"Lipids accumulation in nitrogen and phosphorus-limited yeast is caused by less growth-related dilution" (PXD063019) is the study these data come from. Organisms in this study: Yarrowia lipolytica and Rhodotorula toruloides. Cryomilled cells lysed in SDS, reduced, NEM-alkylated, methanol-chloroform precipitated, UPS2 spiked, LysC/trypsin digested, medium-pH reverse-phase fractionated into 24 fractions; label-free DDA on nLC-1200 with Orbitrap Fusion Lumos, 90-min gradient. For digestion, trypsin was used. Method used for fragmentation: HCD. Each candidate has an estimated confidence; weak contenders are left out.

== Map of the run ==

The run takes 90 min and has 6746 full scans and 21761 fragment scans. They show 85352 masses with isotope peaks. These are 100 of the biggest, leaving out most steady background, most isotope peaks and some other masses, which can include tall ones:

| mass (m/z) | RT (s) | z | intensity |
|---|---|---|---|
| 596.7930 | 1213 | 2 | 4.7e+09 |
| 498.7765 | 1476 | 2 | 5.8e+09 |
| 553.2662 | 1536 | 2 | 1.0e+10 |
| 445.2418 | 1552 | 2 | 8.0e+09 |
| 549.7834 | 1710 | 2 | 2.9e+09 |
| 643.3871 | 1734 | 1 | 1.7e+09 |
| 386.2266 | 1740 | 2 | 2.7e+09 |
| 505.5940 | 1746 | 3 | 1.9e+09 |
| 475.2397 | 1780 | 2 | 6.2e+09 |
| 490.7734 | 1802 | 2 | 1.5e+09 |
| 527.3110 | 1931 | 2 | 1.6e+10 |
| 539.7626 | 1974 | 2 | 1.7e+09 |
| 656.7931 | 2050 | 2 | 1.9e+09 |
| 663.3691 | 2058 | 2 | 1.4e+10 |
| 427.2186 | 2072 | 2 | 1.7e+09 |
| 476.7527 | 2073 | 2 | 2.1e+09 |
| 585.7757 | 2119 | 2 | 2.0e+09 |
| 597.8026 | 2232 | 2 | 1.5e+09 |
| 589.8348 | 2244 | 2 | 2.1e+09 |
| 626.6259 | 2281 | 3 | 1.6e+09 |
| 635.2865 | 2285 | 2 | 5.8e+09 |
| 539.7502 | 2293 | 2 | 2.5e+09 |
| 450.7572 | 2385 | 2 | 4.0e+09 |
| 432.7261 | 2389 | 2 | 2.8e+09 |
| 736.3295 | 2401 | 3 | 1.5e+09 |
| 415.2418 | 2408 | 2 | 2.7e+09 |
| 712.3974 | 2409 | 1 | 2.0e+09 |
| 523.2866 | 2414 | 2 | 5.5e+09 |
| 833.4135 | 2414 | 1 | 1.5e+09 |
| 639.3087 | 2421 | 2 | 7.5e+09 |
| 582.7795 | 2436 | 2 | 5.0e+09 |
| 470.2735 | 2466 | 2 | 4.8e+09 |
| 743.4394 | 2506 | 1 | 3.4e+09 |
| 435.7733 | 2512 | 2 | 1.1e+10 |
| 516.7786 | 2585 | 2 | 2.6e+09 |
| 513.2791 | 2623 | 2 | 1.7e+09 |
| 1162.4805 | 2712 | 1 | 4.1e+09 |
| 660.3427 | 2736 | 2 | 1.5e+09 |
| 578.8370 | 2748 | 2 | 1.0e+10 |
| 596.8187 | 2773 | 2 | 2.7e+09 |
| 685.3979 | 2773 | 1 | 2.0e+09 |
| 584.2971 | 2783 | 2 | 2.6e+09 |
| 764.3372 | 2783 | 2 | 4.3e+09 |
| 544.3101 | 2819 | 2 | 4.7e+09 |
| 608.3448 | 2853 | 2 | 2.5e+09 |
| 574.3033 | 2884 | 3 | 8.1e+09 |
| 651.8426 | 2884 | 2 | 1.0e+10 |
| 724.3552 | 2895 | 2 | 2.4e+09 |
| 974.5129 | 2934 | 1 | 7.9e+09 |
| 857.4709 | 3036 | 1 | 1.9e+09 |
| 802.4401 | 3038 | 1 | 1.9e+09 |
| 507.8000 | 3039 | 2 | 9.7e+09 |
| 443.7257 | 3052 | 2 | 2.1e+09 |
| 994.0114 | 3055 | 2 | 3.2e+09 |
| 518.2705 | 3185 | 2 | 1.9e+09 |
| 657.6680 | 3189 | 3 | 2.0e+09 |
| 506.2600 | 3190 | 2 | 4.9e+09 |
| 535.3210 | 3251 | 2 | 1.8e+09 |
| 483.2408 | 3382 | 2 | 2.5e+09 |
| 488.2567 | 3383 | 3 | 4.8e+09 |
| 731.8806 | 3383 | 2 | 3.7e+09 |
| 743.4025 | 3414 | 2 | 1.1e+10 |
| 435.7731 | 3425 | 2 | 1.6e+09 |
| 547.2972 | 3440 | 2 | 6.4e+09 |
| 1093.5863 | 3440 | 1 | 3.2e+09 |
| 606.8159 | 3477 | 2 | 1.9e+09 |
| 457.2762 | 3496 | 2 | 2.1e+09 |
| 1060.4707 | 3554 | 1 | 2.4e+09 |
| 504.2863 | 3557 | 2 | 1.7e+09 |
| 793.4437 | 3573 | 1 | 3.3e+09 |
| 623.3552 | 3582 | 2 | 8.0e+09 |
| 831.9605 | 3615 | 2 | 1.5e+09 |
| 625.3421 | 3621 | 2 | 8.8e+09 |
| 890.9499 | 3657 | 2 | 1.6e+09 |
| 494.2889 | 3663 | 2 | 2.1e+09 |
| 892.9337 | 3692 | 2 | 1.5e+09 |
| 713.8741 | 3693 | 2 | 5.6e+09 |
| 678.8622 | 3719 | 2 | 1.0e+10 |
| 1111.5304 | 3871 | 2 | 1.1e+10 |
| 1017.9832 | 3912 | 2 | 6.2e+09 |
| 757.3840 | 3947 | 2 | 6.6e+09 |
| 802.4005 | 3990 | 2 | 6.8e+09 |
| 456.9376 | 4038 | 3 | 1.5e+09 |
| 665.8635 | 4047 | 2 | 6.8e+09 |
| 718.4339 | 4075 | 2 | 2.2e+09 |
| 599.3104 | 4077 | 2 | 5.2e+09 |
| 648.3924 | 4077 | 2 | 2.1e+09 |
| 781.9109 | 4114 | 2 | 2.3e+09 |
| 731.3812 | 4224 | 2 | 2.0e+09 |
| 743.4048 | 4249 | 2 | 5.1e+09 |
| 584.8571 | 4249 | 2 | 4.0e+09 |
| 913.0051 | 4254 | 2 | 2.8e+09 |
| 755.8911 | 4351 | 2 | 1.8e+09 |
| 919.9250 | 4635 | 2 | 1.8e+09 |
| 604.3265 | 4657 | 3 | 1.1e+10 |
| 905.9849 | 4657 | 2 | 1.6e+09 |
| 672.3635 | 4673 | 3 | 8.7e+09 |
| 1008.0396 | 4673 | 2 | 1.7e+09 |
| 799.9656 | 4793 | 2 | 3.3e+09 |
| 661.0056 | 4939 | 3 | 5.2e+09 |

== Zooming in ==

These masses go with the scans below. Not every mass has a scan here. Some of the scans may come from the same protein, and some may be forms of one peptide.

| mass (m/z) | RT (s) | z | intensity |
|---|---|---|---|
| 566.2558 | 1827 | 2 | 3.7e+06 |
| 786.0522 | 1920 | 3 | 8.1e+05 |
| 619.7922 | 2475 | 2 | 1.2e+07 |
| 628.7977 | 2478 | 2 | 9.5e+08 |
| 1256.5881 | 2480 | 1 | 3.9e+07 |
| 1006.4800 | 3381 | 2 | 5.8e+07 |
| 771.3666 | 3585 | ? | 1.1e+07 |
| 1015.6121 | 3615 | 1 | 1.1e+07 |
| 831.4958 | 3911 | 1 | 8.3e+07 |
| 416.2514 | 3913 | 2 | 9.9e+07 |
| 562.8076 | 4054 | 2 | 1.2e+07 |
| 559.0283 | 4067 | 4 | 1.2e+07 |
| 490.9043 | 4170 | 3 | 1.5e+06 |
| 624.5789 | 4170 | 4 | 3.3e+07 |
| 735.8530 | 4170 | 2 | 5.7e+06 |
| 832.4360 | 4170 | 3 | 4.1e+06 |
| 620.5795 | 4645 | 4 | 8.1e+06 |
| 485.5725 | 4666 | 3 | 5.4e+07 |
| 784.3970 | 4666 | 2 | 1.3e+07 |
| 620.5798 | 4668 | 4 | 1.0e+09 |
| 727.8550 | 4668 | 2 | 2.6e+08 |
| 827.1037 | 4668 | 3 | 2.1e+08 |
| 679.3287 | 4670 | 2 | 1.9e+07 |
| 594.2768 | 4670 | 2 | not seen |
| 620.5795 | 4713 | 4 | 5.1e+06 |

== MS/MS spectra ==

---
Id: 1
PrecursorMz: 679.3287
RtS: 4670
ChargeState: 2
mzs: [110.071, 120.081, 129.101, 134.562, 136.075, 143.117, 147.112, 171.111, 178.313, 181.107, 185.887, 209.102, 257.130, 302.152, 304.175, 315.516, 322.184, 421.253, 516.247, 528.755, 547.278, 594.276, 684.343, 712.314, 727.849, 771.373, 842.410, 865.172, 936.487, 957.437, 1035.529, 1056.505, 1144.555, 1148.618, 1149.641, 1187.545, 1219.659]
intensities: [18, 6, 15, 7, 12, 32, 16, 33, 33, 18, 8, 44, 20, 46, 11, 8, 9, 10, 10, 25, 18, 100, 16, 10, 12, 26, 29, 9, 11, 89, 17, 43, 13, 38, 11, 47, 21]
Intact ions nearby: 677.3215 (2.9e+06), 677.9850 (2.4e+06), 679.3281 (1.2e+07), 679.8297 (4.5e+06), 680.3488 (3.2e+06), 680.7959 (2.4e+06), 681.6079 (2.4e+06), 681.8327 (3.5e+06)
Best hit: AVMVDASHANSQK, probability 0.99
Peak assignments: 110.07 -> imm(H) | 129.10 -> y_1-18 | 143.12 -> a_2 | 147.11 -> y_1 | 171.11 -> b_2 | 181.11 -> internal-HA-28 | 209.10 -> internal-HA | 302.15 -> b_3 | 516.25 -> b_5 | 528.76 -> y_10^2 | 547.28 -> y_5 | 594.28 -> y_11^2 | 684.34 -> y_6 | 771.37 -> y_7 | 842.41 -> y_8 | 957.44 -> y_9 | 1056.51 -> y_10 | 1187.55 -> y_11

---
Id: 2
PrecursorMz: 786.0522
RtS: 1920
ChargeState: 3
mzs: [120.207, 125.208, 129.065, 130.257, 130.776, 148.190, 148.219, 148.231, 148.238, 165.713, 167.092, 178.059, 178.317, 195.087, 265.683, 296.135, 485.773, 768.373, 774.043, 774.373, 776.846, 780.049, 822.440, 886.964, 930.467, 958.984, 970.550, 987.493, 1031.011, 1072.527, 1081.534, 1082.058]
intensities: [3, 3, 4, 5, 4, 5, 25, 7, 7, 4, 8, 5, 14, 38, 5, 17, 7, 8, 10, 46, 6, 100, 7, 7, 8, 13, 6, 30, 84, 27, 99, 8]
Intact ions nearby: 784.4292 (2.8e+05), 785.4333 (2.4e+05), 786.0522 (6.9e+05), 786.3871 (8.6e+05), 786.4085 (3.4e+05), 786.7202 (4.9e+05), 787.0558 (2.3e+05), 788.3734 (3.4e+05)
Best hit: GHTSGGSETSAVVTDSSVARPPTR, probability 0.90
Peak assignments: 167.09 -> a_2 | 195.09 -> b_2 | 296.14 -> b_3 | 485.77 -> y_9^2 | 780.05 -> parent-18^3 | 822.44 -> y_16^2 | 886.96 -> y_17^2 | 930.47 -> y_18^2 | 958.98 -> y_19^2 | 970.55 -> y_9 | 987.49 -> y_20^2 | 1031.01 -> y_21^2 | 1072.53 -> y_22-18^2 | 1081.53 -> y_22^2

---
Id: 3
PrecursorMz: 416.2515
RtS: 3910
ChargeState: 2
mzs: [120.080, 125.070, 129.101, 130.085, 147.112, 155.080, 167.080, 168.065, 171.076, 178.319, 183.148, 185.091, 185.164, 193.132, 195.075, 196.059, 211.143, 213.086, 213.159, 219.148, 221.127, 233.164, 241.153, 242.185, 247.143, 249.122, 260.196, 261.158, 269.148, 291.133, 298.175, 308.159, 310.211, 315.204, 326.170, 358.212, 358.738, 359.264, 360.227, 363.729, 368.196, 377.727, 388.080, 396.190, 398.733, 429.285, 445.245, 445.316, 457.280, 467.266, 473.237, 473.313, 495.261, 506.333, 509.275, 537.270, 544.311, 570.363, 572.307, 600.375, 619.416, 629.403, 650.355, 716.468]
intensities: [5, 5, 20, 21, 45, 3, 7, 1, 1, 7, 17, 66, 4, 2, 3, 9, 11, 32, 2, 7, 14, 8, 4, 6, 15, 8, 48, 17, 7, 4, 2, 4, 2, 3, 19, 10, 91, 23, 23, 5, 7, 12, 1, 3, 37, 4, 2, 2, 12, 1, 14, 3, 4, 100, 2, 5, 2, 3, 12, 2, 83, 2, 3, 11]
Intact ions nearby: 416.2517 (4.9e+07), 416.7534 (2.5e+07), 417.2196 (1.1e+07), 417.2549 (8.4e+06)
Best hit: DPLFVIK, probability 0.99
Peak assignments: 120.08 -> imm(F) | 129.10 -> y_1-18 | 130.09 -> y_1-17 | 147.11 -> y_1 | 183.15 -> internal-PL-28 | 185.09 -> a_2 | 185.16 -> internal-VI-28 | 195.08 -> b_2-18 | 211.14 -> internal-PL | 213.09 -> b_2 | 213.16 -> internal-VI | 219.15 -> internal-FV-28 | 233.16 -> internal-LF-28 | 242.19 -> y_2-18 | 247.14 -> internal-FV | 260.20 -> y_2 | 261.16 -> internal-LF | 298.18 -> a_3 | 308.16 -> b_3-18 | 310.21 -> y_5^2 | 326.17 -> b_3 | 358.21 -> internal-PLF | 358.74 -> y_6^2 | 359.26 -> y_3 | 360.23 -> internal-LFV | 445.25 -> a_4 | 457.28 -> internal-PLFV | 473.24 -> b_4 | 473.31 -> internal-LFVI | 506.33 -> y_4 | 544.31 -> a_5 | 570.36 -> internal-PLFVI | 572.31 -> b_5 | 619.42 -> y_5 | 716.47 -> y_6

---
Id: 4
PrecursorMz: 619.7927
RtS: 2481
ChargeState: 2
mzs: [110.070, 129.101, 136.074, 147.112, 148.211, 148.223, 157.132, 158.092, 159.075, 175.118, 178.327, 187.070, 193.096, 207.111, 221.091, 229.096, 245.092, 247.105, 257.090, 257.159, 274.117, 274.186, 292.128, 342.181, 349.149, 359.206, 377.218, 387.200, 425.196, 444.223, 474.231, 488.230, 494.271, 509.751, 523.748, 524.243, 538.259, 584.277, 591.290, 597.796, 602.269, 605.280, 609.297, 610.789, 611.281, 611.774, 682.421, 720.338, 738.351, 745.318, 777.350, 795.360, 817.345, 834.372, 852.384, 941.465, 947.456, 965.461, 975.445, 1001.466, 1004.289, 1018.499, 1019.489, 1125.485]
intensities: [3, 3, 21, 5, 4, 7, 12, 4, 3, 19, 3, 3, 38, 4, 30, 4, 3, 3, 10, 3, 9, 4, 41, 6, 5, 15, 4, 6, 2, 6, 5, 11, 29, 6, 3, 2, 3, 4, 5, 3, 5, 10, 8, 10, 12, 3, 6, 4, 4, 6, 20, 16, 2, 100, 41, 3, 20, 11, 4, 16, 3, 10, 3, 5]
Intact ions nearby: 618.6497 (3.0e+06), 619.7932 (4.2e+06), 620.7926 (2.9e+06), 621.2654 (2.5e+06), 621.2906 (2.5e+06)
Best hit: not identified

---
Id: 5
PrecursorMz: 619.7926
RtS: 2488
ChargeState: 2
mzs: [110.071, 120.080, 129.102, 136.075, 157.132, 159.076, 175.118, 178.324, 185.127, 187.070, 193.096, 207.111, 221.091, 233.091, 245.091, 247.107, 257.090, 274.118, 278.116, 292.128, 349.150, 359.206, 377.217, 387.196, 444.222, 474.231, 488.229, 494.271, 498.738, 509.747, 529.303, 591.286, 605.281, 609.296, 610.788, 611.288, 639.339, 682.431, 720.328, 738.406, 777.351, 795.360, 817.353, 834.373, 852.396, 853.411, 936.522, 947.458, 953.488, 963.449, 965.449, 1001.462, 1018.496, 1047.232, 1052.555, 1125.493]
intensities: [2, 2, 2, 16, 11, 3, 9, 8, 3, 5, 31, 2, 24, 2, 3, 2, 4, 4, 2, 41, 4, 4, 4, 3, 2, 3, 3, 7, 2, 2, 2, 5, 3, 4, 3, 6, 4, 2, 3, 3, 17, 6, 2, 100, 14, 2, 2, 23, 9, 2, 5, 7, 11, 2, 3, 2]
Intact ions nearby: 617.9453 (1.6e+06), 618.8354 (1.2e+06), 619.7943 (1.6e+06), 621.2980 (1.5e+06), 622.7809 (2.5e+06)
Best hit: no reliable match

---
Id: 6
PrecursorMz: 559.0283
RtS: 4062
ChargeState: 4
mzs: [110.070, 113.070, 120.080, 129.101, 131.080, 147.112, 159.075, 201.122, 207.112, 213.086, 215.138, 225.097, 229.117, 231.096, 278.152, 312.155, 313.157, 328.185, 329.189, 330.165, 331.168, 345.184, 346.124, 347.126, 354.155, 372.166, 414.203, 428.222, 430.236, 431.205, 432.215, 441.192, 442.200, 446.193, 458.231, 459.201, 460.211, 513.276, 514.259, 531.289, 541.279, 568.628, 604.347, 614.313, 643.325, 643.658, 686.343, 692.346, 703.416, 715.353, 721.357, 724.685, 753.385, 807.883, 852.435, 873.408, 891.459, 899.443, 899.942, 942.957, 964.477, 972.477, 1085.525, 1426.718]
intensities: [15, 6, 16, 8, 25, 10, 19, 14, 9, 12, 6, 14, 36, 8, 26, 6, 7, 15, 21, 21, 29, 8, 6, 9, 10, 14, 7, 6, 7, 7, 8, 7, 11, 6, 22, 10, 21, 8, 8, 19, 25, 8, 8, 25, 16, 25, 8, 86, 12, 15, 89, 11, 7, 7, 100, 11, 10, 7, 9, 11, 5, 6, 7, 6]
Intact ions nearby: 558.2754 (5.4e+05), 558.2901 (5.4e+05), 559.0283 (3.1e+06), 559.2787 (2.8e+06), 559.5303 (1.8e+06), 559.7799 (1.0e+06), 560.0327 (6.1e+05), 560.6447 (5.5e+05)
Best hit: ASFSHPTFERPIEDIVEMK, probability 0.99
Peak assignments: 110.07 -> imm(H) | 120.08 -> imm(F) | 129.10 -> y_1-18 | 131.08 -> a_2 | 147.11 -> y_1 | 159.08 -> b_2 | 201.12 -> internal-DI-28 | 225.10 -> internal-SH | 229.12 -> internal-DI | 278.15 -> y_2 | 328.19 -> internal-DIV | 354.16 -> internal-FSH-18 | 372.17 -> internal-FSH | 432.22 -> y_7^2 | 459.20 -> internal-SFSH | 568.63 -> y_14^3 | 614.31 -> y_15^3 | 643.33 -> y_16^3 | 643.66 -> y_16^3+i | 692.35 -> y_17^3 | 721.36 -> y_18^3 | 753.39 -> y_12^2 | 807.88 -> b_14^2 | 852.44 -> y_14^2 | 964.48 -> y_16^2

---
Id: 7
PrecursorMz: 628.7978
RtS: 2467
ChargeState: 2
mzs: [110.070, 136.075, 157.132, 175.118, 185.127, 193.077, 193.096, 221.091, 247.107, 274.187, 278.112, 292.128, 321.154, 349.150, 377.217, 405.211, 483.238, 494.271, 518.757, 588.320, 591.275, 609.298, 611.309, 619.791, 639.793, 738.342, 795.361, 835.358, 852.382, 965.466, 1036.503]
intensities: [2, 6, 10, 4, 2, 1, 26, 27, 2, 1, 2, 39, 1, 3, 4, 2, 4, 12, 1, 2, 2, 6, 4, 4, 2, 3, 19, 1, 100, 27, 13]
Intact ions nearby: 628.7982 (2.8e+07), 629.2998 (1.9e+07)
Best hit: GYAIGGEDGYVR, probability 0.99
Peak assignments: 136.08 -> imm(Y) | 157.13 -> internal-AI-28 | 175.12 -> y_1 | 185.13 -> internal-AI | 193.10 -> a_2 | 221.09 -> b_2 | 274.19 -> y_2 | 292.13 -> b_3 | 377.22 -> a_4 | 405.21 -> b_4 | 483.24 -> y_9^2 | 494.27 -> y_4 | 518.76 -> y_10^2 | 591.28 -> y_11-18^2 | 609.30 -> y_5 | 619.79 -> parent-18^2 | 738.34 -> y_6 | 795.36 -> y_7 | 835.36 -> y_8-17 | 852.38 -> y_8 | 965.47 -> y_9 | 1036.50 -> y_10

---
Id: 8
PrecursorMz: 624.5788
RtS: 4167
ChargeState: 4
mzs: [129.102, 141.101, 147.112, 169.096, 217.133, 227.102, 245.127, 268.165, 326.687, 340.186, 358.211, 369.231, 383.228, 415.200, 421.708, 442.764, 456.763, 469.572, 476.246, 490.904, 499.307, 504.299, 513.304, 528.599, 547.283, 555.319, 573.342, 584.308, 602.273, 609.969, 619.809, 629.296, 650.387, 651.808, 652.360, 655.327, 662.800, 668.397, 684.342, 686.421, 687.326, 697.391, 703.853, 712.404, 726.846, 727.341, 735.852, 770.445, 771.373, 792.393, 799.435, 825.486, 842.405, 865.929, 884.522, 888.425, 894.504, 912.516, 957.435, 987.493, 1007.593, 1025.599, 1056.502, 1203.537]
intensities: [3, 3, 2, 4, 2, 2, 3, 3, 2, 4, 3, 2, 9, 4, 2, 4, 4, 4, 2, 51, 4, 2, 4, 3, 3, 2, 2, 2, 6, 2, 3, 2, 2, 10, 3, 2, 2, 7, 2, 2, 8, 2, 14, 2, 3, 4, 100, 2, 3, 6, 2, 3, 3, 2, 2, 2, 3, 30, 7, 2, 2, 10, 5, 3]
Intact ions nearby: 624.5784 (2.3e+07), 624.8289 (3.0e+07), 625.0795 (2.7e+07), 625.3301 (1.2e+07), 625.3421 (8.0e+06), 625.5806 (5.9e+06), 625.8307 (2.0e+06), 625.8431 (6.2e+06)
Against scan 1, this peptide measures about 1137.64 Da heavier. Recurring here: that scan's y_1, y_5, y_6, y_7, y_8, y_9 and y_10.
Best hit: ISKPELPFLPAVM[Oxidation]VDASHANSQK, probability 0.99
Peak assignments: 129.10 -> y_1-18 | 141.10 -> internal-PA-28 | 147.11 -> y_1 | 169.10 -> internal-PA | 217.13 -> internal-PF-28 | 227.10 -> internal-PE | 245.13 -> internal-PF | 268.17 -> internal-PAV | 340.19 -> internal-PEL | 358.21 -> internal-LPF | 383.23 -> b_7^2 | 415.20 -> internal-PAVM[Oxidation] | 421.71 -> y_8^2 | 456.76 -> b_8^2 | 476.25 -> y_4 | 490.90 -> y_14^3 | 504.30 -> b_9-18^2 | 513.30 -> b_9^2 | 528.60 -> y_15^3 | 547.28 -> y_5 | 584.31 -> internal-PELPF | 602.27 -> y_11^2 | 609.97 -> y_17^3 | 619.81 -> y_12-64^2 | 629.30 -> internal-PAVM[Oxidation]VD | 650.39 -> b_6-18 | 651.81 -> y_12^2 | 655.33 -> y_13-64^2 | 668.40 -> b_6 | 684.34 -> y_6 | 687.33 -> y_13^2 | 697.39 -> internal-PELPFL | 703.85 -> y_14-64^2 | 726.85 -> y_14-18^2 | 727.34 -> y_14-17^2 | 735.85 -> y_14^2 | 771.37 -> y_7 | 792.39 -> y_15^2 | 842.41 -> y_8 | 865.93 -> y_16^2 | 884.52 -> a_8 | 894.50 -> b_8-18 | 912.52 -> b_8 | 957.44 -> y_9 | 1007.59 -> b_9-18 | 1025.60 -> b_9 | 1056.50 -> y_10 | 1203.54 -> y_11

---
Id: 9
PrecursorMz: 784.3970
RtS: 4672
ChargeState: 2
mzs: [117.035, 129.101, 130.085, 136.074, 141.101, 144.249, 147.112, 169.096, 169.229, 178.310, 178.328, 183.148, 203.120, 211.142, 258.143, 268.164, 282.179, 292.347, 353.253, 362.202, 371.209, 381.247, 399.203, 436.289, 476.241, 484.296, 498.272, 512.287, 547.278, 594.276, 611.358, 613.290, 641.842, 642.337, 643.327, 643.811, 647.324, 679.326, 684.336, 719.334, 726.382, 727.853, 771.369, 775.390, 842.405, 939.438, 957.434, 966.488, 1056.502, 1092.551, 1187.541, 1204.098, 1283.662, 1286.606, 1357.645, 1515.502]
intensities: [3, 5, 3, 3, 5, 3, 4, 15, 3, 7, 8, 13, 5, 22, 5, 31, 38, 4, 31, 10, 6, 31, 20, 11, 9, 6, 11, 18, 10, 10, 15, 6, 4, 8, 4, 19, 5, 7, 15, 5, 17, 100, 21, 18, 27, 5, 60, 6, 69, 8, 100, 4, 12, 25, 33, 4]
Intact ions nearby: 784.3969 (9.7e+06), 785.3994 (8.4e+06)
Compared with scan 1, the neutral mass is about 210.14 Da heavier. Shared peaks include scan 1's y_5, y_6, y_7, y_8, y_9, y_10, y_11 and y_11^2. Moved by the same mass: scan 1's b_2 to 381.25 (b_4 here), b_3 to 512.29 (b_5 here), b_5 to 726.38 (b_7 here).
Best hit: LPAVMVDASHANSQK, probability 0.99
Peak assignments: 129.10 -> y_1-18 | 130.09 -> y_1-17 | 141.10 -> internal-PA-28 | 147.11 -> y_1 | 169.10 -> internal-PA | 183.15 -> a_2 | 211.14 -> b_2 | 258.14 -> y_2-17 | 268.16 -> internal-PAV | 282.18 -> b_3 | 353.25 -> a_4 | 362.20 -> y_3 | 381.25 -> b_4 | 399.20 -> internal-PAVM | 476.24 -> y_4 | 484.30 -> a_5 | 498.27 -> internal-PAVMV | 512.29 -> b_5 | 547.28 -> y_5 | 594.28 -> y_11^2 | 611.36 -> b_6 | 643.81 -> y_12^2 | 679.33 -> y_13^2 | 684.34 -> y_6 | 719.33 -> y_14-17^2 | 726.38 -> b_7 | 727.85 -> y_14^2 | 771.37 -> y_7 | 775.39 -> parent-18^2 | 842.41 -> y_8 | 957.43 -> y_9 | 1056.50 -> y_10 | 1092.55 -> b_11 | 1187.54 -> y_11 | 1286.61 -> y_12 | 1357.65 -> y_13

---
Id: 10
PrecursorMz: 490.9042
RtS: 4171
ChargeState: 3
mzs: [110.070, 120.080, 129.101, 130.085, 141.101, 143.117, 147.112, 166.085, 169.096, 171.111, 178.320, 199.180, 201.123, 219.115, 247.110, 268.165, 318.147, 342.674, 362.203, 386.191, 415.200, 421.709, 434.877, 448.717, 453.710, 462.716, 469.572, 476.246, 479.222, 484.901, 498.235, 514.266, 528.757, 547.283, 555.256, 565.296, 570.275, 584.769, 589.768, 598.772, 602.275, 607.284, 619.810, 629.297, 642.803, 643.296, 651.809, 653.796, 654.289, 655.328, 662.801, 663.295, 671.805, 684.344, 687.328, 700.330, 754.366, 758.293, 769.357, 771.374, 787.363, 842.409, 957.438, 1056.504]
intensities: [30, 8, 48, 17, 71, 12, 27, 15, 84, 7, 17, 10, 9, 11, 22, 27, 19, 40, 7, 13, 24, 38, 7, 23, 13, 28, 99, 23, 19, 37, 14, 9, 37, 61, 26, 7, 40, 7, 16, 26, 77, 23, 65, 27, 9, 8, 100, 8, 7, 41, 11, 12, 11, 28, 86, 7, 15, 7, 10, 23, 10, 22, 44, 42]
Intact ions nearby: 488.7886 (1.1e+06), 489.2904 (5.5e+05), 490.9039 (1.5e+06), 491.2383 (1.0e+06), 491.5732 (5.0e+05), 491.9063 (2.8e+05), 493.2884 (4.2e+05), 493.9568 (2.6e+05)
Relative to scan 8, this peptide measures about 1024.60 Da lighter. The two peak together, so the shorter may have broken off the longer in the ion source. Recurring here: that scan's y_7, y_8, y_8^2, y_9, y_10, y_11^2, y_12^2 and y_13^2.
Best hit: PAVM[Oxidation]VDASHANSQK, probability 0.99
Peak assignments: 110.07 -> imm(H) | 129.10 -> y_1-18 | 130.09 -> y_1-17 | 141.10 -> a_2 | 143.12 -> internal-AV-28 | 147.11 -> y_1 | 169.10 -> b_2 | 171.11 -> internal-AV | 219.12 -> internal-VM[Oxidation]-28 | 247.11 -> internal-VM[Oxidation] | 268.17 -> b_3 | 318.15 -> internal-AVM[Oxidation] | 342.67 -> y_6^2 | 362.20 -> y_3 | 386.19 -> y_7^2 | 415.20 -> b_4 | 421.71 -> y_8^2 | 434.88 -> y_12^3 | 453.71 -> b_9-18^2 | 462.72 -> b_9^2 | 469.57 -> parent-64^3 | 476.25 -> y_4 | 479.22 -> y_9^2 | 484.90 -> parent-18^3 | 498.24 -> b_10^2 | 514.27 -> b_5 | 528.76 -> y_10^2 | 547.28 -> y_5 | 555.26 -> b_11^2 | 565.30 -> b_6-64 | 570.28 -> y_11-64^2 | 589.77 -> b_12-18^2 | 598.77 -> b_12^2 | 602.28 -> y_11^2 | 619.81 -> y_12-64^2 | 629.30 -> b_6 | 642.80 -> y_12-18^2 | 643.30 -> y_12-17^2 | 651.81 -> y_12^2 | 653.80 -> b_13-18^2 | 654.29 -> b_13-17^2 | 655.33 -> y_13-64^2 | 662.80 -> b_13^2 | 684.34 -> y_6 | 687.33 -> y_13^2 | 700.33 -> b_7 | 769.36 -> b_8-18 | 771.37 -> y_7 | 787.36 -> b_8 | 842.41 -> y_8 | 957.44 -> y_9 | 1056.50 -> y_10

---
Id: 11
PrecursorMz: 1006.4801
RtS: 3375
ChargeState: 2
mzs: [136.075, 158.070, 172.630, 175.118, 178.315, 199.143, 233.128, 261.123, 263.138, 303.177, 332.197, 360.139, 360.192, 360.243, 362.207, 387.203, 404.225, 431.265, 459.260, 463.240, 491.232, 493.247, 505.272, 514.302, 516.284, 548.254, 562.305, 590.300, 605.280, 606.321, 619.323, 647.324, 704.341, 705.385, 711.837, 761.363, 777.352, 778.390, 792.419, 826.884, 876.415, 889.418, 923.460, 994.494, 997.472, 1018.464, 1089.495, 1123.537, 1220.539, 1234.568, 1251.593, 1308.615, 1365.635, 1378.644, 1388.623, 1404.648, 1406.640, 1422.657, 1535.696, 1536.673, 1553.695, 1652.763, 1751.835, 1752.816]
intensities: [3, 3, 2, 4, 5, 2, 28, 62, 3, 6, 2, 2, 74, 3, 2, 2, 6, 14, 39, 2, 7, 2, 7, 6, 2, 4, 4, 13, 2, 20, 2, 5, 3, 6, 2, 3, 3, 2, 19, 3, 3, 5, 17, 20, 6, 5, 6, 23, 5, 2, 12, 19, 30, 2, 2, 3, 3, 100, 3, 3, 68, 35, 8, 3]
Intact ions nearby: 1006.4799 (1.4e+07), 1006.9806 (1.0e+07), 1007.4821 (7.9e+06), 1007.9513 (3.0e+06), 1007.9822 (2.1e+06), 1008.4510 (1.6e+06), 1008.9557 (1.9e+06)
Best hit: PYVVMGGGQEAMSVTTTGAR, probability 0.99
Peak assignments: 136.08 -> imm(Y) | 175.12 -> y_1 | 199.14 -> internal-VV | 233.13 -> a_2 | 261.12 -> b_2 | 263.14 -> internal-YV | 303.18 -> y_3 | 332.20 -> a_3 | 360.19 -> b_3 | 362.21 -> internal-YVV | 387.20 -> y_4-17 | 404.23 -> y_4 | 431.27 -> a_4 | 459.26 -> b_4 | 493.25 -> internal-YVVM | 505.27 -> y_5 | 562.31 -> a_5 | 590.30 -> b_5 | 606.32 -> y_6 | 619.32 -> a_6 | 647.32 -> b_6 | 704.34 -> b_7 | 705.39 -> y_7 | 711.84 -> y_15^2 | 761.36 -> b_8 | 777.35 -> y_16^2 | 792.42 -> y_8 | 826.88 -> y_17^2 | 876.42 -> y_18^2 | 889.42 -> b_9 | 923.46 -> y_9 | 994.49 -> y_10 | 997.47 -> parent-18^2 | 1018.46 -> b_10 | 1089.50 -> b_11 | 1123.54 -> y_11 | 1220.54 -> b_12 | 1234.57 -> y_12-17 | 1251.59 -> y_12 | 1308.62 -> y_13 | 1365.64 -> y_14 | 1378.64 -> a_14 | 1388.62 -> b_14-18 | 1404.65 -> y_15-18 | 1406.64 -> b_14 | 1422.66 -> y_15 | 1535.70 -> y_16-18 | 1536.67 -> y_16-17 | 1553.70 -> y_16 | 1652.76 -> y_17 | 1751.84 -> y_18

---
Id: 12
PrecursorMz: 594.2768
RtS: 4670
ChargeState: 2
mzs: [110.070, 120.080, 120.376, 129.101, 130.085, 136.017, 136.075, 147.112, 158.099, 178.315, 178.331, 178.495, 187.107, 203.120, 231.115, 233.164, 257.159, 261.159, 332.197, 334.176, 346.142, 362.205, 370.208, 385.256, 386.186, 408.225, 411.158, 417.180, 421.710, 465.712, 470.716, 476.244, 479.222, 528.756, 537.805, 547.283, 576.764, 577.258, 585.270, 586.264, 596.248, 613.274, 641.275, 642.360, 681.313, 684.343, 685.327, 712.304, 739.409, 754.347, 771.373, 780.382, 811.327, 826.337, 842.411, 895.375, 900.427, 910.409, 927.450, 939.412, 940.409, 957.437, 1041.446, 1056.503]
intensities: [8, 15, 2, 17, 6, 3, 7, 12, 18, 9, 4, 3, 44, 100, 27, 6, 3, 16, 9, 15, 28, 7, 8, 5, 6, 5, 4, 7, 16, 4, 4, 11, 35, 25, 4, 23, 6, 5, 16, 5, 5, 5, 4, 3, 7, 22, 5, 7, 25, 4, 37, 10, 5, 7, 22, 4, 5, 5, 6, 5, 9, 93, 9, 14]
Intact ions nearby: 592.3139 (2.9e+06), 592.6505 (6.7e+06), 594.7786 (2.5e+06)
Compared with scan 1, this peptide measures about 170.10 Da lighter. The peaks in common include scan 1's y_1, y_5, y_6, y_7, y_8, y_9, y_10 and y_10^2. Shifted by that mass: scan 1's b_5 to 346.14 (b_3 here).
Best hit: MVDASHANSQK, probability 0.99
Peak assignments: 110.07 -> imm(H) | 129.10 -> y_1-18 | 130.09 -> y_1-17 | 147.11 -> y_1 | 203.12 -> a_2 | 231.12 -> b_2 | 257.16 -> y_2-18 | 346.14 -> b_3 | 362.21 -> y_3 | 386.19 -> y_7^2 | 417.18 -> b_4 | 421.71 -> y_8^2 | 470.72 -> y_9-17^2 | 476.24 -> y_4 | 479.22 -> y_9^2 | 528.76 -> y_10^2 | 547.28 -> y_5 | 585.27 -> parent-18^2 | 613.27 -> a_6 | 641.28 -> b_6 | 684.34 -> y_6 | 712.30 -> b_7 | 754.35 -> y_7-17 | 771.37 -> y_7 | 826.34 -> b_8 | 842.41 -> y_8 | 895.38 -> b_9-18 | 939.41 -> y_9-18 | 940.41 -> y_9-17 | 957.44 -> y_9 | 1041.45 -> b_10 | 1056.50 -> y_10

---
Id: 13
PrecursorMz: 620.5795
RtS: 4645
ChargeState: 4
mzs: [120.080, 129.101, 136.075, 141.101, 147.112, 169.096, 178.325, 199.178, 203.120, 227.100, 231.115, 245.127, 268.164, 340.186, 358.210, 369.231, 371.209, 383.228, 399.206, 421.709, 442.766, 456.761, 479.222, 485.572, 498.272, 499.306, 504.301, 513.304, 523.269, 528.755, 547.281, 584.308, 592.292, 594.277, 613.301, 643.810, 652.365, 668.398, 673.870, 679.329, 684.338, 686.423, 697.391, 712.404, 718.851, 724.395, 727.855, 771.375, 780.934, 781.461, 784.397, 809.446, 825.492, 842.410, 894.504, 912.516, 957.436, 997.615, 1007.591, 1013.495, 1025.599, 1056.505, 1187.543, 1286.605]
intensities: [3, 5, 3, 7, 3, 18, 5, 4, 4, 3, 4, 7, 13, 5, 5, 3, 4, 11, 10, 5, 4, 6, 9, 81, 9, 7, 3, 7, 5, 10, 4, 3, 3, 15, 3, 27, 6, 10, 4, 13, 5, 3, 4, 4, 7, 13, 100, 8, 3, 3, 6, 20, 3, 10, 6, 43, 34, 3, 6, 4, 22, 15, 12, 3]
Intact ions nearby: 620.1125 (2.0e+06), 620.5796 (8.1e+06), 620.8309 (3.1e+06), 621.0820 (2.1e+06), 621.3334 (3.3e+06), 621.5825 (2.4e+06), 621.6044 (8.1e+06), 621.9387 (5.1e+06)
Compared with scan 8, the neutral mass is about 16.00 Da lighter. Shared peaks include scan 8's y_1, y_5, y_6, y_7, y_8, y_8^2, y_9 and y_10. Shifted by that mass, divided by the ion's charge: scan 8's y_11 to 1187.54, y_11^2 to 594.28, y_12^2 to 643.81, y_13^2 to 679.33, y_14^2 to 727.86.
Best hit: ISKPELPFLPAVMVDASHANSQK, probability 0.99
Peak assignments: 120.08 -> imm(F) | 129.10 -> y_1-18 | 141.10 -> internal-PA-28 | 147.11 -> y_1 | 169.10 -> internal-PA | 203.12 -> internal-VM-28 | 227.10 -> internal-PE | 231.12 -> internal-VM | 245.13 -> internal-PF | 268.16 -> internal-PAV | 340.19 -> internal-PEL | 358.21 -> internal-LPF | 383.23 -> b_7^2 | 399.21 -> internal-PAVM | 421.71 -> y_8^2 | 456.76 -> b_8^2 | 479.22 -> y_9^2 | 485.57 -> y_14^3 | 498.27 -> internal-PAVMV | 504.30 -> b_9-18^2 | 513.30 -> b_9^2 | 523.27 -> y_15^3 | 528.76 -> y_10^2 | 547.28 -> y_5 | 584.31 -> internal-PELPF | 594.28 -> y_11^2 | 613.30 -> internal-PAVMVD | 643.81 -> y_12^2 | 668.40 -> b_6 | 679.33 -> y_13^2 | 684.34 -> y_6 | 697.39 -> internal-PELPFL | 712.40 -> b_13^2 | 718.85 -> y_14-18^2 | 727.86 -> y_14^2 | 771.38 -> y_7 | 784.40 -> y_15^2 | 842.41 -> y_8 | 894.50 -> b_8-18 | 912.52 -> b_8 | 957.44 -> y_9 | 1007.59 -> b_9-18 | 1025.60 -> b_9 | 1056.51 -> y_10 | 1187.54 -> y_11 | 1286.61 -> y_12

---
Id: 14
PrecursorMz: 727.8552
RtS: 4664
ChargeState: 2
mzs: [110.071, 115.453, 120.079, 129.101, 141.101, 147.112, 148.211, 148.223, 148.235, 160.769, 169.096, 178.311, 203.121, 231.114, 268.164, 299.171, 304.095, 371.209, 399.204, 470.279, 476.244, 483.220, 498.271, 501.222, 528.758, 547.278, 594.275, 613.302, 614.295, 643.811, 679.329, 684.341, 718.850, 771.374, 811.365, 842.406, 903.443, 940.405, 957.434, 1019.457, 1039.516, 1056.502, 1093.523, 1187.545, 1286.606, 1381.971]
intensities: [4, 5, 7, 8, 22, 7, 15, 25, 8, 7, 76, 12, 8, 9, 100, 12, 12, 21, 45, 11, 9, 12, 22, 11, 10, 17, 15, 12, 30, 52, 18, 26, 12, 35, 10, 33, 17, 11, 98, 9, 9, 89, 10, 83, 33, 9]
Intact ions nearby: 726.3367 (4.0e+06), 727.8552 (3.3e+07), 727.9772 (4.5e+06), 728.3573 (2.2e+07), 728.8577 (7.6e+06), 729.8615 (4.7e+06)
Relative to scan 10, the neutral mass is about 15.99 Da lighter. Recurring here: that scan's b_3, y_1, y_4, y_5, y_8, y_9, y_10 and y_10^2. Moved by the same mass: scan 10's b_4 to 399.20, b_5 to 498.27, b_6 to 613.30, b_7 to 684.34, b_8 to 771.37.
Best hit: PAVMVDASHANSQK, probability 0.99
Peak assignments: 110.07 -> imm(H) | 129.10 -> y_1-18 | 141.10 -> a_2 | 147.11 -> y_1 | 169.10 -> b_2 | 203.12 -> internal-VM-28 | 231.11 -> internal-VM | 268.16 -> b_3 | 371.21 -> a_4 | 399.20 -> b_4 | 470.28 -> a_5 | 476.24 -> y_4 | 498.27 -> b_5 | 528.76 -> y_10^2 | 547.28 -> y_5 | 594.28 -> y_11^2 | 613.30 -> b_6 | 643.81 -> y_12^2 | 679.33 -> y_13^2 | 684.34 -> b_7 | 718.85 -> parent-18^2 | 771.37 -> b_8 | 842.41 -> y_8 | 940.41 -> y_9-17 | 957.43 -> y_9 | 1056.50 -> y_10 | 1093.52 -> b_11 | 1187.55 -> y_11 | 1286.61 -> y_12

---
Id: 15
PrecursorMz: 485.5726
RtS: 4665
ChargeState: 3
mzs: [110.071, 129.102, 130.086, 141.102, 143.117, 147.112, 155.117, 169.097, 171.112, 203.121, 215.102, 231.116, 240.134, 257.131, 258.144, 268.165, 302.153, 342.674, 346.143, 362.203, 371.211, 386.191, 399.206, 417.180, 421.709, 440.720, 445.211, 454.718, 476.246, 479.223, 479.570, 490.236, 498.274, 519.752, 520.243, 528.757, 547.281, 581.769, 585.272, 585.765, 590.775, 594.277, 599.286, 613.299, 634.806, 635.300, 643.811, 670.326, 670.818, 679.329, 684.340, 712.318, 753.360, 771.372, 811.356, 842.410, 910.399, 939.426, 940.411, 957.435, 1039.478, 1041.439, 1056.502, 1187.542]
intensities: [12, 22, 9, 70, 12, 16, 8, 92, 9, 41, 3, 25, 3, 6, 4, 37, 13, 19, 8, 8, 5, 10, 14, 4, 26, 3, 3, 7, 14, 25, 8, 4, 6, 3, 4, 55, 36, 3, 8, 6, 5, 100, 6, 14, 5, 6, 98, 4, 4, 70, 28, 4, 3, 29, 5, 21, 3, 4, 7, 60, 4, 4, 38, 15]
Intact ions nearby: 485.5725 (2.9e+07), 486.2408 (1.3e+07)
Same neutral mass as scan 14, at another charge and at about the same time. The peaks in common include scan 14's y_8, y_9, y_10, y_10^2, y_11, y_11^2, y_12^2 and y_13^2.
Best hit: PAVMVDASHANSQK, probability 0.99
Peak assignments: 110.07 -> imm(H) | 129.10 -> y_1-18 | 130.09 -> y_1-17 | 141.10 -> a_2 | 143.12 -> internal-AV-28 | 147.11 -> y_1 | 169.10 -> b_2 | 171.11 -> internal-AV | 203.12 -> internal-VM-28 | 215.10 -> internal-VD | 231.12 -> internal-VM | 258.14 -> y_2-17 | 268.17 -> b_3 | 302.15 -> internal-AVM | 342.67 -> y_6^2 | 346.14 -> internal-MVD | 362.20 -> y_3 | 371.21 -> a_4 | 386.19 -> y_7^2 | 399.21 -> b_4 | 417.18 -> internal-MVDA | 421.71 -> y_8^2 | 445.21 -> internal-VMVD | 454.72 -> b_9^2 | 476.25 -> y_4 | 479.22 -> y_9^2 | 479.57 -> parent-18^3 | 490.24 -> b_10^2 | 498.27 -> b_5 | 519.75 -> y_10-18^2 | 520.24 -> y_10-17^2 | 528.76 -> y_10^2 | 547.28 -> y_5 | 581.77 -> b_12-18^2 | 585.27 -> y_11-18^2 | 585.77 -> y_11-17^2 | 590.78 -> b_12^2 | 594.28 -> y_11^2 | 613.30 -> b_6 | 634.81 -> y_12-18^2 | 635.30 -> y_12-17^2 | 643.81 -> y_12^2 | 670.33 -> y_13-18^2 | 670.82 -> y_13-17^2 | 679.33 -> y_13^2 | 684.34 -> b_7 | 753.36 -> b_8-18 | 771.37 -> b_8 | 842.41 -> y_8 | 939.43 -> y_9-18 | 940.41 -> y_9-17 | 957.44 -> y_9 | 1039.48 -> y_10-17 | 1056.50 -> y_10 | 1187.54 -> y_11

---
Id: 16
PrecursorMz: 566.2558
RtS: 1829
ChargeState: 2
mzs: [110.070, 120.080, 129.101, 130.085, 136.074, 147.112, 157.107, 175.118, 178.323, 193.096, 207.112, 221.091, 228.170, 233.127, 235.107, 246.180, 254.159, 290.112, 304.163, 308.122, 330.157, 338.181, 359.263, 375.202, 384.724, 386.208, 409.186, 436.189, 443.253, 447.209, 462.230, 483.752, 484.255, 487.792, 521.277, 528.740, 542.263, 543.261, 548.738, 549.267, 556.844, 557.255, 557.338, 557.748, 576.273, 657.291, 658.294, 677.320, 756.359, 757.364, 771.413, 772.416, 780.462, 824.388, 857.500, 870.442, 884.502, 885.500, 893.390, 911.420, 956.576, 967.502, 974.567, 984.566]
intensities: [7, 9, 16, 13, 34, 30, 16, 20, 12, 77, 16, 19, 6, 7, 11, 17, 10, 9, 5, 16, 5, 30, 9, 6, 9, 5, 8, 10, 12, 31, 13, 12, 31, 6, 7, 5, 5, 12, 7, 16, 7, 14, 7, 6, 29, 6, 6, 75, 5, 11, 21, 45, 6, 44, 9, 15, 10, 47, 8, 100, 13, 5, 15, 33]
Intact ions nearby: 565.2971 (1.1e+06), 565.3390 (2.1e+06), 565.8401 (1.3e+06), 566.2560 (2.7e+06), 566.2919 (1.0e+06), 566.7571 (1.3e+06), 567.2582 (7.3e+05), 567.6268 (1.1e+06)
Best hit: GYSFTNSAER, probability 0.99
Peak assignments: 120.08 -> imm(F) | 136.07 -> imm(Y) | 157.11 -> y_1-18 | 175.12 -> y_1 | 193.10 -> a_2 | 207.11 -> internal-SF-28 | 221.09 -> b_2 | 235.11 -> internal-SF | 290.11 -> b_3-18 | 304.16 -> y_2 | 308.12 -> b_3 | 330.16 -> y_6-18^2 | 375.20 -> y_3 | 447.21 -> y_8-18^2 | 462.23 -> y_4 | 528.74 -> y_9-18^2 | 557.26 -> parent-18^2 | 557.75 -> parent-17^2 | 576.27 -> y_5 | 677.32 -> y_6 | 824.39 -> y_7 | 911.42 -> y_8

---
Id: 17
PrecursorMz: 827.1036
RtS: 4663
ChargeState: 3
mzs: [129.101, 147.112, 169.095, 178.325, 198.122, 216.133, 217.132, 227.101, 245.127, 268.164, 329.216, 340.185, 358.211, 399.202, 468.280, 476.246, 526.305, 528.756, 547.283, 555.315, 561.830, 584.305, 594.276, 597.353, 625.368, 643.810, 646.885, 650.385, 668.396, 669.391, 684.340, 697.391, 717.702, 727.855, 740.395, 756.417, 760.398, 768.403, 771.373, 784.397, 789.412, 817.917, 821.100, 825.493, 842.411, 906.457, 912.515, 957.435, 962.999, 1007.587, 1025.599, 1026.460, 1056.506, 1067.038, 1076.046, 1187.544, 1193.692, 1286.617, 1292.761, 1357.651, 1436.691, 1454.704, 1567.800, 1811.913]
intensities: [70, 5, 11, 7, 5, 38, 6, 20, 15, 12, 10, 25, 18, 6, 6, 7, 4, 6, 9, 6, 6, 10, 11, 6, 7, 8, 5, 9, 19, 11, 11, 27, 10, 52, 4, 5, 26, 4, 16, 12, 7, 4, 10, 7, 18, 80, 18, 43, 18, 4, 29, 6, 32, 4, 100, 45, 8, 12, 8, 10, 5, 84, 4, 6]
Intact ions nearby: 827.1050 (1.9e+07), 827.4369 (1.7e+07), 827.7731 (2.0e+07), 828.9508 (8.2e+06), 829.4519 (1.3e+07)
The same neutral mass as scan 13, in a different charge state and at about the same time. Recurring here: scan 13's y_10, y_10^2, y_11, y_11^2, y_12, y_12^2, y_14^2 and y_15^2.
Best hit: ISKPELPFLPAVMVDASHANSQK, probability 0.99
Peak assignments: 129.10 -> y_1-18 | 147.11 -> y_1 | 169.10 -> internal-PA | 198.12 -> internal-SK-18 | 216.13 -> internal-SK | 217.13 -> internal-PF-28 | 227.10 -> internal-PE | 245.13 -> internal-PF | 268.16 -> internal-PAV | 329.22 -> b_3 | 340.19 -> internal-PEL | 358.21 -> internal-LPF | 399.20 -> internal-PAVM | 468.28 -> internal-KPEL | 476.25 -> y_4 | 526.31 -> internal-PFLPA | 528.76 -> y_10^2 | 547.28 -> y_5 | 555.32 -> b_5 | 561.83 -> b_10^2 | 584.31 -> internal-PELPF | 594.28 -> y_11^2 | 597.35 -> b_11^2 | 625.37 -> internal-PFLPAV | 643.81 -> y_12^2 | 646.89 -> b_12^2 | 650.39 -> b_6-18 | 668.40 -> b_6 | 684.34 -> y_6 | 697.39 -> internal-PELPFL | 717.70 -> y_20^3 | 727.86 -> y_14^2 | 760.40 -> y_21^3 | 771.37 -> y_7 | 784.40 -> y_15^2 | 789.41 -> y_22^3 | 821.10 -> parent-18^3 | 842.41 -> y_8 | 906.46 -> y_17^2 | 912.52 -> b_8 | 957.44 -> y_9 | 963.00 -> y_18^2 | 1007.59 -> b_9-18 | 1025.60 -> b_9 | 1056.51 -> y_10 | 1067.04 -> y_20-18^2 | 1076.05 -> y_20^2 | 1187.54 -> y_11 | 1193.69 -> b_11 | 1286.62 -> y_12 | 1292.76 -> b_12 | 1357.65 -> y_13 | 1436.69 -> y_14-18 | 1454.70 -> y_14 | 1567.80 -> y_15 | 1811.91 -> y_17

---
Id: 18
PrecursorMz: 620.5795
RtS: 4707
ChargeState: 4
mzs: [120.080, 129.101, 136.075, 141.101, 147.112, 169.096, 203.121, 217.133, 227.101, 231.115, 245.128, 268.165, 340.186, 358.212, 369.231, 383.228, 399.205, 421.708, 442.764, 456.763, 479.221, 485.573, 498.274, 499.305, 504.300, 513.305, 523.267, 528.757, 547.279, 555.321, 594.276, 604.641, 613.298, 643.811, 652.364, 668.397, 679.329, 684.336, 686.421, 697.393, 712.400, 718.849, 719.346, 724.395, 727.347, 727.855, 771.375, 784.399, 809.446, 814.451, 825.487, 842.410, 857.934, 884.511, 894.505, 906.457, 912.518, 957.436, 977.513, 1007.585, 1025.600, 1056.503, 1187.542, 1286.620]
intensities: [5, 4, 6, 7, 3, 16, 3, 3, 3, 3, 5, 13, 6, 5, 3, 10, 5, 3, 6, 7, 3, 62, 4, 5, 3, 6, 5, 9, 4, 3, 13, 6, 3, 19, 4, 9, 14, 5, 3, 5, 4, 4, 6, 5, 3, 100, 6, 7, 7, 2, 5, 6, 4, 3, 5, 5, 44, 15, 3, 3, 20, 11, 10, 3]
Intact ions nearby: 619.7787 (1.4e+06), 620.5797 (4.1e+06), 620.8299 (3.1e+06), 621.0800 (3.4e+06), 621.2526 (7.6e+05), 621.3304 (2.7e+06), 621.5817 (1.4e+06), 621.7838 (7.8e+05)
Same precursor as scan 13. Recurring here: scan 13's y_11^2, y_12, y_12^2, y_13^2, y_14^2, y_14^3, y_15^2 and y_15^3.
Best hit: ISKPELPFLPAVMVDASHANSQK, probability 0.99
Peak assignments: 120.08 -> imm(F) | 129.10 -> y_1-18 | 141.10 -> internal-PA-28 | 147.11 -> y_1 | 169.10 -> internal-PA | 203.12 -> internal-VM-28 | 217.13 -> internal-PF-28 | 227.10 -> internal-PE | 231.12 -> internal-VM | 245.13 -> internal-PF | 268.17 -> internal-PAV | 340.19 -> internal-PEL | 358.21 -> internal-LPF | 383.23 -> b_7^2 | 399.21 -> internal-PAVM | 421.71 -> y_8^2 | 456.76 -> b_8^2 | 479.22 -> y_9^2 | 485.57 -> y_14^3 | 498.27 -> internal-PAVMV | 504.30 -> b_9-18^2 | 513.31 -> b_9^2 | 523.27 -> y_15^3 | 528.76 -> y_10^2 | 547.28 -> y_5 | 594.28 -> y_11^2 | 604.64 -> y_17^3 | 613.30 -> internal-PAVMVD | 643.81 -> y_12^2 | 668.40 -> b_6 | 679.33 -> y_13^2 | 684.34 -> y_6 | 697.39 -> internal-PELPFL | 712.40 -> b_13^2 | 718.85 -> y_14-18^2 | 719.35 -> y_14-17^2 | 727.86 -> y_14^2 | 771.38 -> y_7 | 784.40 -> y_15^2 | 842.41 -> y_8 | 857.93 -> y_16^2 | 894.51 -> b_8-18 | 906.46 -> y_17^2 | 912.52 -> b_8 | 957.44 -> y_9 | 1007.59 -> b_9-18 | 1025.60 -> b_9 | 1056.50 -> y_10 | 1187.54 -> y_11 | 1286.62 -> y_12

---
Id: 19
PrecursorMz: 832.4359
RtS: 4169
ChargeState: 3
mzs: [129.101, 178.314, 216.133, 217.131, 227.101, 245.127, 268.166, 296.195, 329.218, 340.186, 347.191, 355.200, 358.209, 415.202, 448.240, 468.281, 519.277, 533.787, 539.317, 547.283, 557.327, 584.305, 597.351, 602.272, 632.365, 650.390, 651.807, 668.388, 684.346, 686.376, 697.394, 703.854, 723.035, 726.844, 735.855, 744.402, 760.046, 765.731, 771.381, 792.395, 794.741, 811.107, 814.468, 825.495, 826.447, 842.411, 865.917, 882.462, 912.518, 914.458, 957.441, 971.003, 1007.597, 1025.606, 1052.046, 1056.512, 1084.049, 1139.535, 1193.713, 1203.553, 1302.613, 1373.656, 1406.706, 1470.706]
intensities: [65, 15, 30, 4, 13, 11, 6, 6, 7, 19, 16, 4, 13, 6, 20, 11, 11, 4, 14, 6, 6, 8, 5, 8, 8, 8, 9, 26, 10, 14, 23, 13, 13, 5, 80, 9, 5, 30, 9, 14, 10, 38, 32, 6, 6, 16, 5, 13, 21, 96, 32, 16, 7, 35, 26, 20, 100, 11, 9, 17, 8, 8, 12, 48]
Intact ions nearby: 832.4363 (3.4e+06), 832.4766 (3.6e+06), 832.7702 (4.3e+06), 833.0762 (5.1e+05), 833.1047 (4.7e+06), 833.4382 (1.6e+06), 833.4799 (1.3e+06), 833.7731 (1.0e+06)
The same neutral mass as scan 8, at another charge and at about the same time. Recurring here: scan 8's y_9, y_10, y_11, y_11^2, y_12^2, y_14^2, y_15^2 and y_16^2.
Best hit: ISKPELPFLPAVM[Oxidation]VDASHANSQK, probability 0.99
Peak assignments: 129.10 -> y_1-18 | 216.13 -> internal-SK | 227.10 -> internal-PE | 245.13 -> internal-PF | 268.17 -> internal-PAV | 329.22 -> b_3 | 340.19 -> internal-PEL | 355.20 -> internal-KPE | 415.20 -> internal-PAVM[Oxidation] | 468.28 -> internal-KPEL | 547.28 -> y_5 | 584.31 -> internal-PELPF | 597.35 -> b_11^2 | 602.27 -> y_11^2 | 650.39 -> b_6-18 | 651.81 -> y_12^2 | 668.39 -> b_6 | 684.35 -> y_6 | 697.39 -> internal-PELPFL | 703.85 -> y_14-64^2 | 723.04 -> y_20^3 | 726.84 -> y_14-18^2 | 735.86 -> y_14^2 | 765.73 -> y_21^3 | 771.38 -> y_7 | 792.40 -> y_15^2 | 794.74 -> y_22^3 | 811.11 -> parent-64^3 | 826.45 -> parent-18^3 | 842.41 -> y_8 | 865.92 -> y_16^2 | 882.46 -> y_17-64^2 | 912.52 -> b_8 | 914.46 -> y_17^2 | 957.44 -> y_9 | 971.00 -> y_18^2 | 1007.60 -> b_9-18 | 1025.61 -> b_9 | 1052.05 -> y_20-64^2 | 1056.51 -> y_10 | 1084.05 -> y_20^2 | 1193.71 -> b_11 | 1203.55 -> y_11 | 1302.61 -> y_12 | 1373.66 -> y_13 | 1406.71 -> y_14-64 | 1470.71 -> y_14

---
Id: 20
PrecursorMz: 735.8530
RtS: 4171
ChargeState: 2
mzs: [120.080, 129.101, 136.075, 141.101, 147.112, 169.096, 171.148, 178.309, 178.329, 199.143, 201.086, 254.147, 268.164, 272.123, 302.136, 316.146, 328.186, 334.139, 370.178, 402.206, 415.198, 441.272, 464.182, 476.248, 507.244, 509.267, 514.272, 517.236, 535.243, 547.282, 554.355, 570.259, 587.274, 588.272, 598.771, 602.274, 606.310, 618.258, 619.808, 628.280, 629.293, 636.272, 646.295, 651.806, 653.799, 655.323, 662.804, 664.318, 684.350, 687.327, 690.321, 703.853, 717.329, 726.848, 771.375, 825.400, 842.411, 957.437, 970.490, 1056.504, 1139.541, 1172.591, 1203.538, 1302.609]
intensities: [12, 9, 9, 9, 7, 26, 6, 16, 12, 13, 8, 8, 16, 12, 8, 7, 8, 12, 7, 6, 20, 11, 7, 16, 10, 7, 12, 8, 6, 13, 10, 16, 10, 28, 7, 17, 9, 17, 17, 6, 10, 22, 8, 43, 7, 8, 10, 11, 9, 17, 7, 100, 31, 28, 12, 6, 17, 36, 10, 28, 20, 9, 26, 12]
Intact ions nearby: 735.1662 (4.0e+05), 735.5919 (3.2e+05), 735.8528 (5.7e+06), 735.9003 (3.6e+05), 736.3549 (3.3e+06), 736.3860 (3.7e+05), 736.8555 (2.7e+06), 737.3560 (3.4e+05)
The same neutral mass as scan 10, in a different charge state and at about the same time. The peaks in common include that scan's y_6, y_7, y_8, y_9, y_10, y_11^2, y_12^2 and y_13^2.
Best hit: PAVM[Oxidation]VDASHANSQK, probability 0.99
Peak assignments: 129.10 -> y_1-18 | 141.10 -> a_2 | 147.11 -> y_1 | 169.10 -> b_2 | 268.16 -> b_3 | 415.20 -> b_4 | 476.25 -> y_4 | 514.27 -> b_5 | 547.28 -> y_5 | 598.77 -> b_12^2 | 602.27 -> y_11^2 | 619.81 -> y_12-64^2 | 629.29 -> b_6 | 651.81 -> y_12^2 | 653.80 -> b_13-18^2 | 655.32 -> y_13-64^2 | 662.80 -> b_13^2 | 684.35 -> y_6 | 687.33 -> y_13^2 | 703.85 -> parent-64^2 | 726.85 -> parent-18^2 | 771.38 -> y_7 | 842.41 -> y_8 | 957.44 -> y_9 | 1056.50 -> y_10 | 1139.54 -> y_11-64 | 1203.54 -> y_11 | 1302.61 -> y_12

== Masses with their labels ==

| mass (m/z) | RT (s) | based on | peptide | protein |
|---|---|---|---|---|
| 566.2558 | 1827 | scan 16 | GYSFTNSAER | ACT1 |
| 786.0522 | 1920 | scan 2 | GHTSGGSETSAVVTDSSVARPPTR | Uncharacterized protein (A0A2T0AH69) |
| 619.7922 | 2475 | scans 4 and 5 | unlabelled | - |
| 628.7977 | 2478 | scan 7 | GYAIGGEDGYVR | TIF34 |
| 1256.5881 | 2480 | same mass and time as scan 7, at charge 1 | GYAIGGEDGYVR | TIF34 |
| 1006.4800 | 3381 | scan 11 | PYVVMGGGQEAMSVTTTGAR | TIF34 |
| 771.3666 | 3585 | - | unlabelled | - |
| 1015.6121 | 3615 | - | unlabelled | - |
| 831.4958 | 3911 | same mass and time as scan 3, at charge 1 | DPLFVIK | TIF34 |
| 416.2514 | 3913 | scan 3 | DPLFVIK | TIF34 |
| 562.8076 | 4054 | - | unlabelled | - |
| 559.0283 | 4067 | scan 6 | ASFSHPTFERPIEDIVEMK | Uncharacterized protein (A0A2T0AH69) |
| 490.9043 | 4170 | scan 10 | PAVM[Oxidation]VDASHANSQK | Phospho-2-dehydro-3-deoxyheptonate aldolase (A0A061BNH9) |
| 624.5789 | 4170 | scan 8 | ISKPELPFLPAVM[Oxidation]VDASHANSQK | Phospho-2-dehydro-3-deoxyheptonate aldolase (A0A061BNH9) |
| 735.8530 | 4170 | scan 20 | PAVM[Oxidation]VDASHANSQK | Phospho-2-dehydro-3-deoxyheptonate aldolase (A0A061BNH9) |
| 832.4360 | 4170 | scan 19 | ISKPELPFLPAVM[Oxidation]VDASHANSQK | Phospho-2-dehydro-3-deoxyheptonate aldolase (A0A061BNH9) |
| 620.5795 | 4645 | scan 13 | ISKPELPFLPAVMVDASHANSQK | Phospho-2-dehydro-3-deoxyheptonate aldolase (A0A061BNH9) |
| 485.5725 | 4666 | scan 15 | PAVMVDASHANSQK | Phospho-2-dehydro-3-deoxyheptonate aldolase (A0A061BNH9) |
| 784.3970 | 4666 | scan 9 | LPAVMVDASHANSQK | Phospho-2-dehydro-3-deoxyheptonate aldolase (A0A061BNH9) |
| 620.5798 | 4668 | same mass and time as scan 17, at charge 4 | ISKPELPFLPAVMVDASHANSQK | Phospho-2-dehydro-3-deoxyheptonate aldolase (A0A061BNH9) |
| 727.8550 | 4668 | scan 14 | PAVMVDASHANSQK | Phospho-2-dehydro-3-deoxyheptonate aldolase (A0A061BNH9) |
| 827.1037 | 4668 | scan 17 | ISKPELPFLPAVMVDASHANSQK | Phospho-2-dehydro-3-deoxyheptonate aldolase (A0A061BNH9) |
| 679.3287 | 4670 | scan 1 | AVMVDASHANSQK | Phospho-2-dehydro-3-deoxyheptonate aldolase (A0A061BNH9) |
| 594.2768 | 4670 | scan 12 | MVDASHANSQK | Phospho-2-dehydro-3-deoxyheptonate aldolase (A0A061BNH9) |
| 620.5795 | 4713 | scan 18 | ISKPELPFLPAVMVDASHANSQK | Phospho-2-dehydro-3-deoxyheptonate aldolase (A0A061BNH9) |

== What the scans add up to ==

- Scans 1, 8, 9, 10, 12, 13, 14, 15, 17, 18, 19 and 20: 5 peptides of Phospho-2-dehydro-3-deoxyheptonate aldolase (RHTO0S_19e00166g, A0A061BNH9). These scans cover residues 269-291 of its 371 residues.
- Scans 2 and 6: 2 peptides of Uncharacterized protein (AAT19DRAFT_8414, A0A2T0AH69). These scans cover residues 170-193 and 856-874 of its 959 residues.
- Scans 3, 7 and 11: 3 peptides of Eukaryotic translation initiation factor 3 subunit I (TIF34, A0A511KMB4). These scans cover residues 138-144, 255-274 and 312-323 of its 345 residues.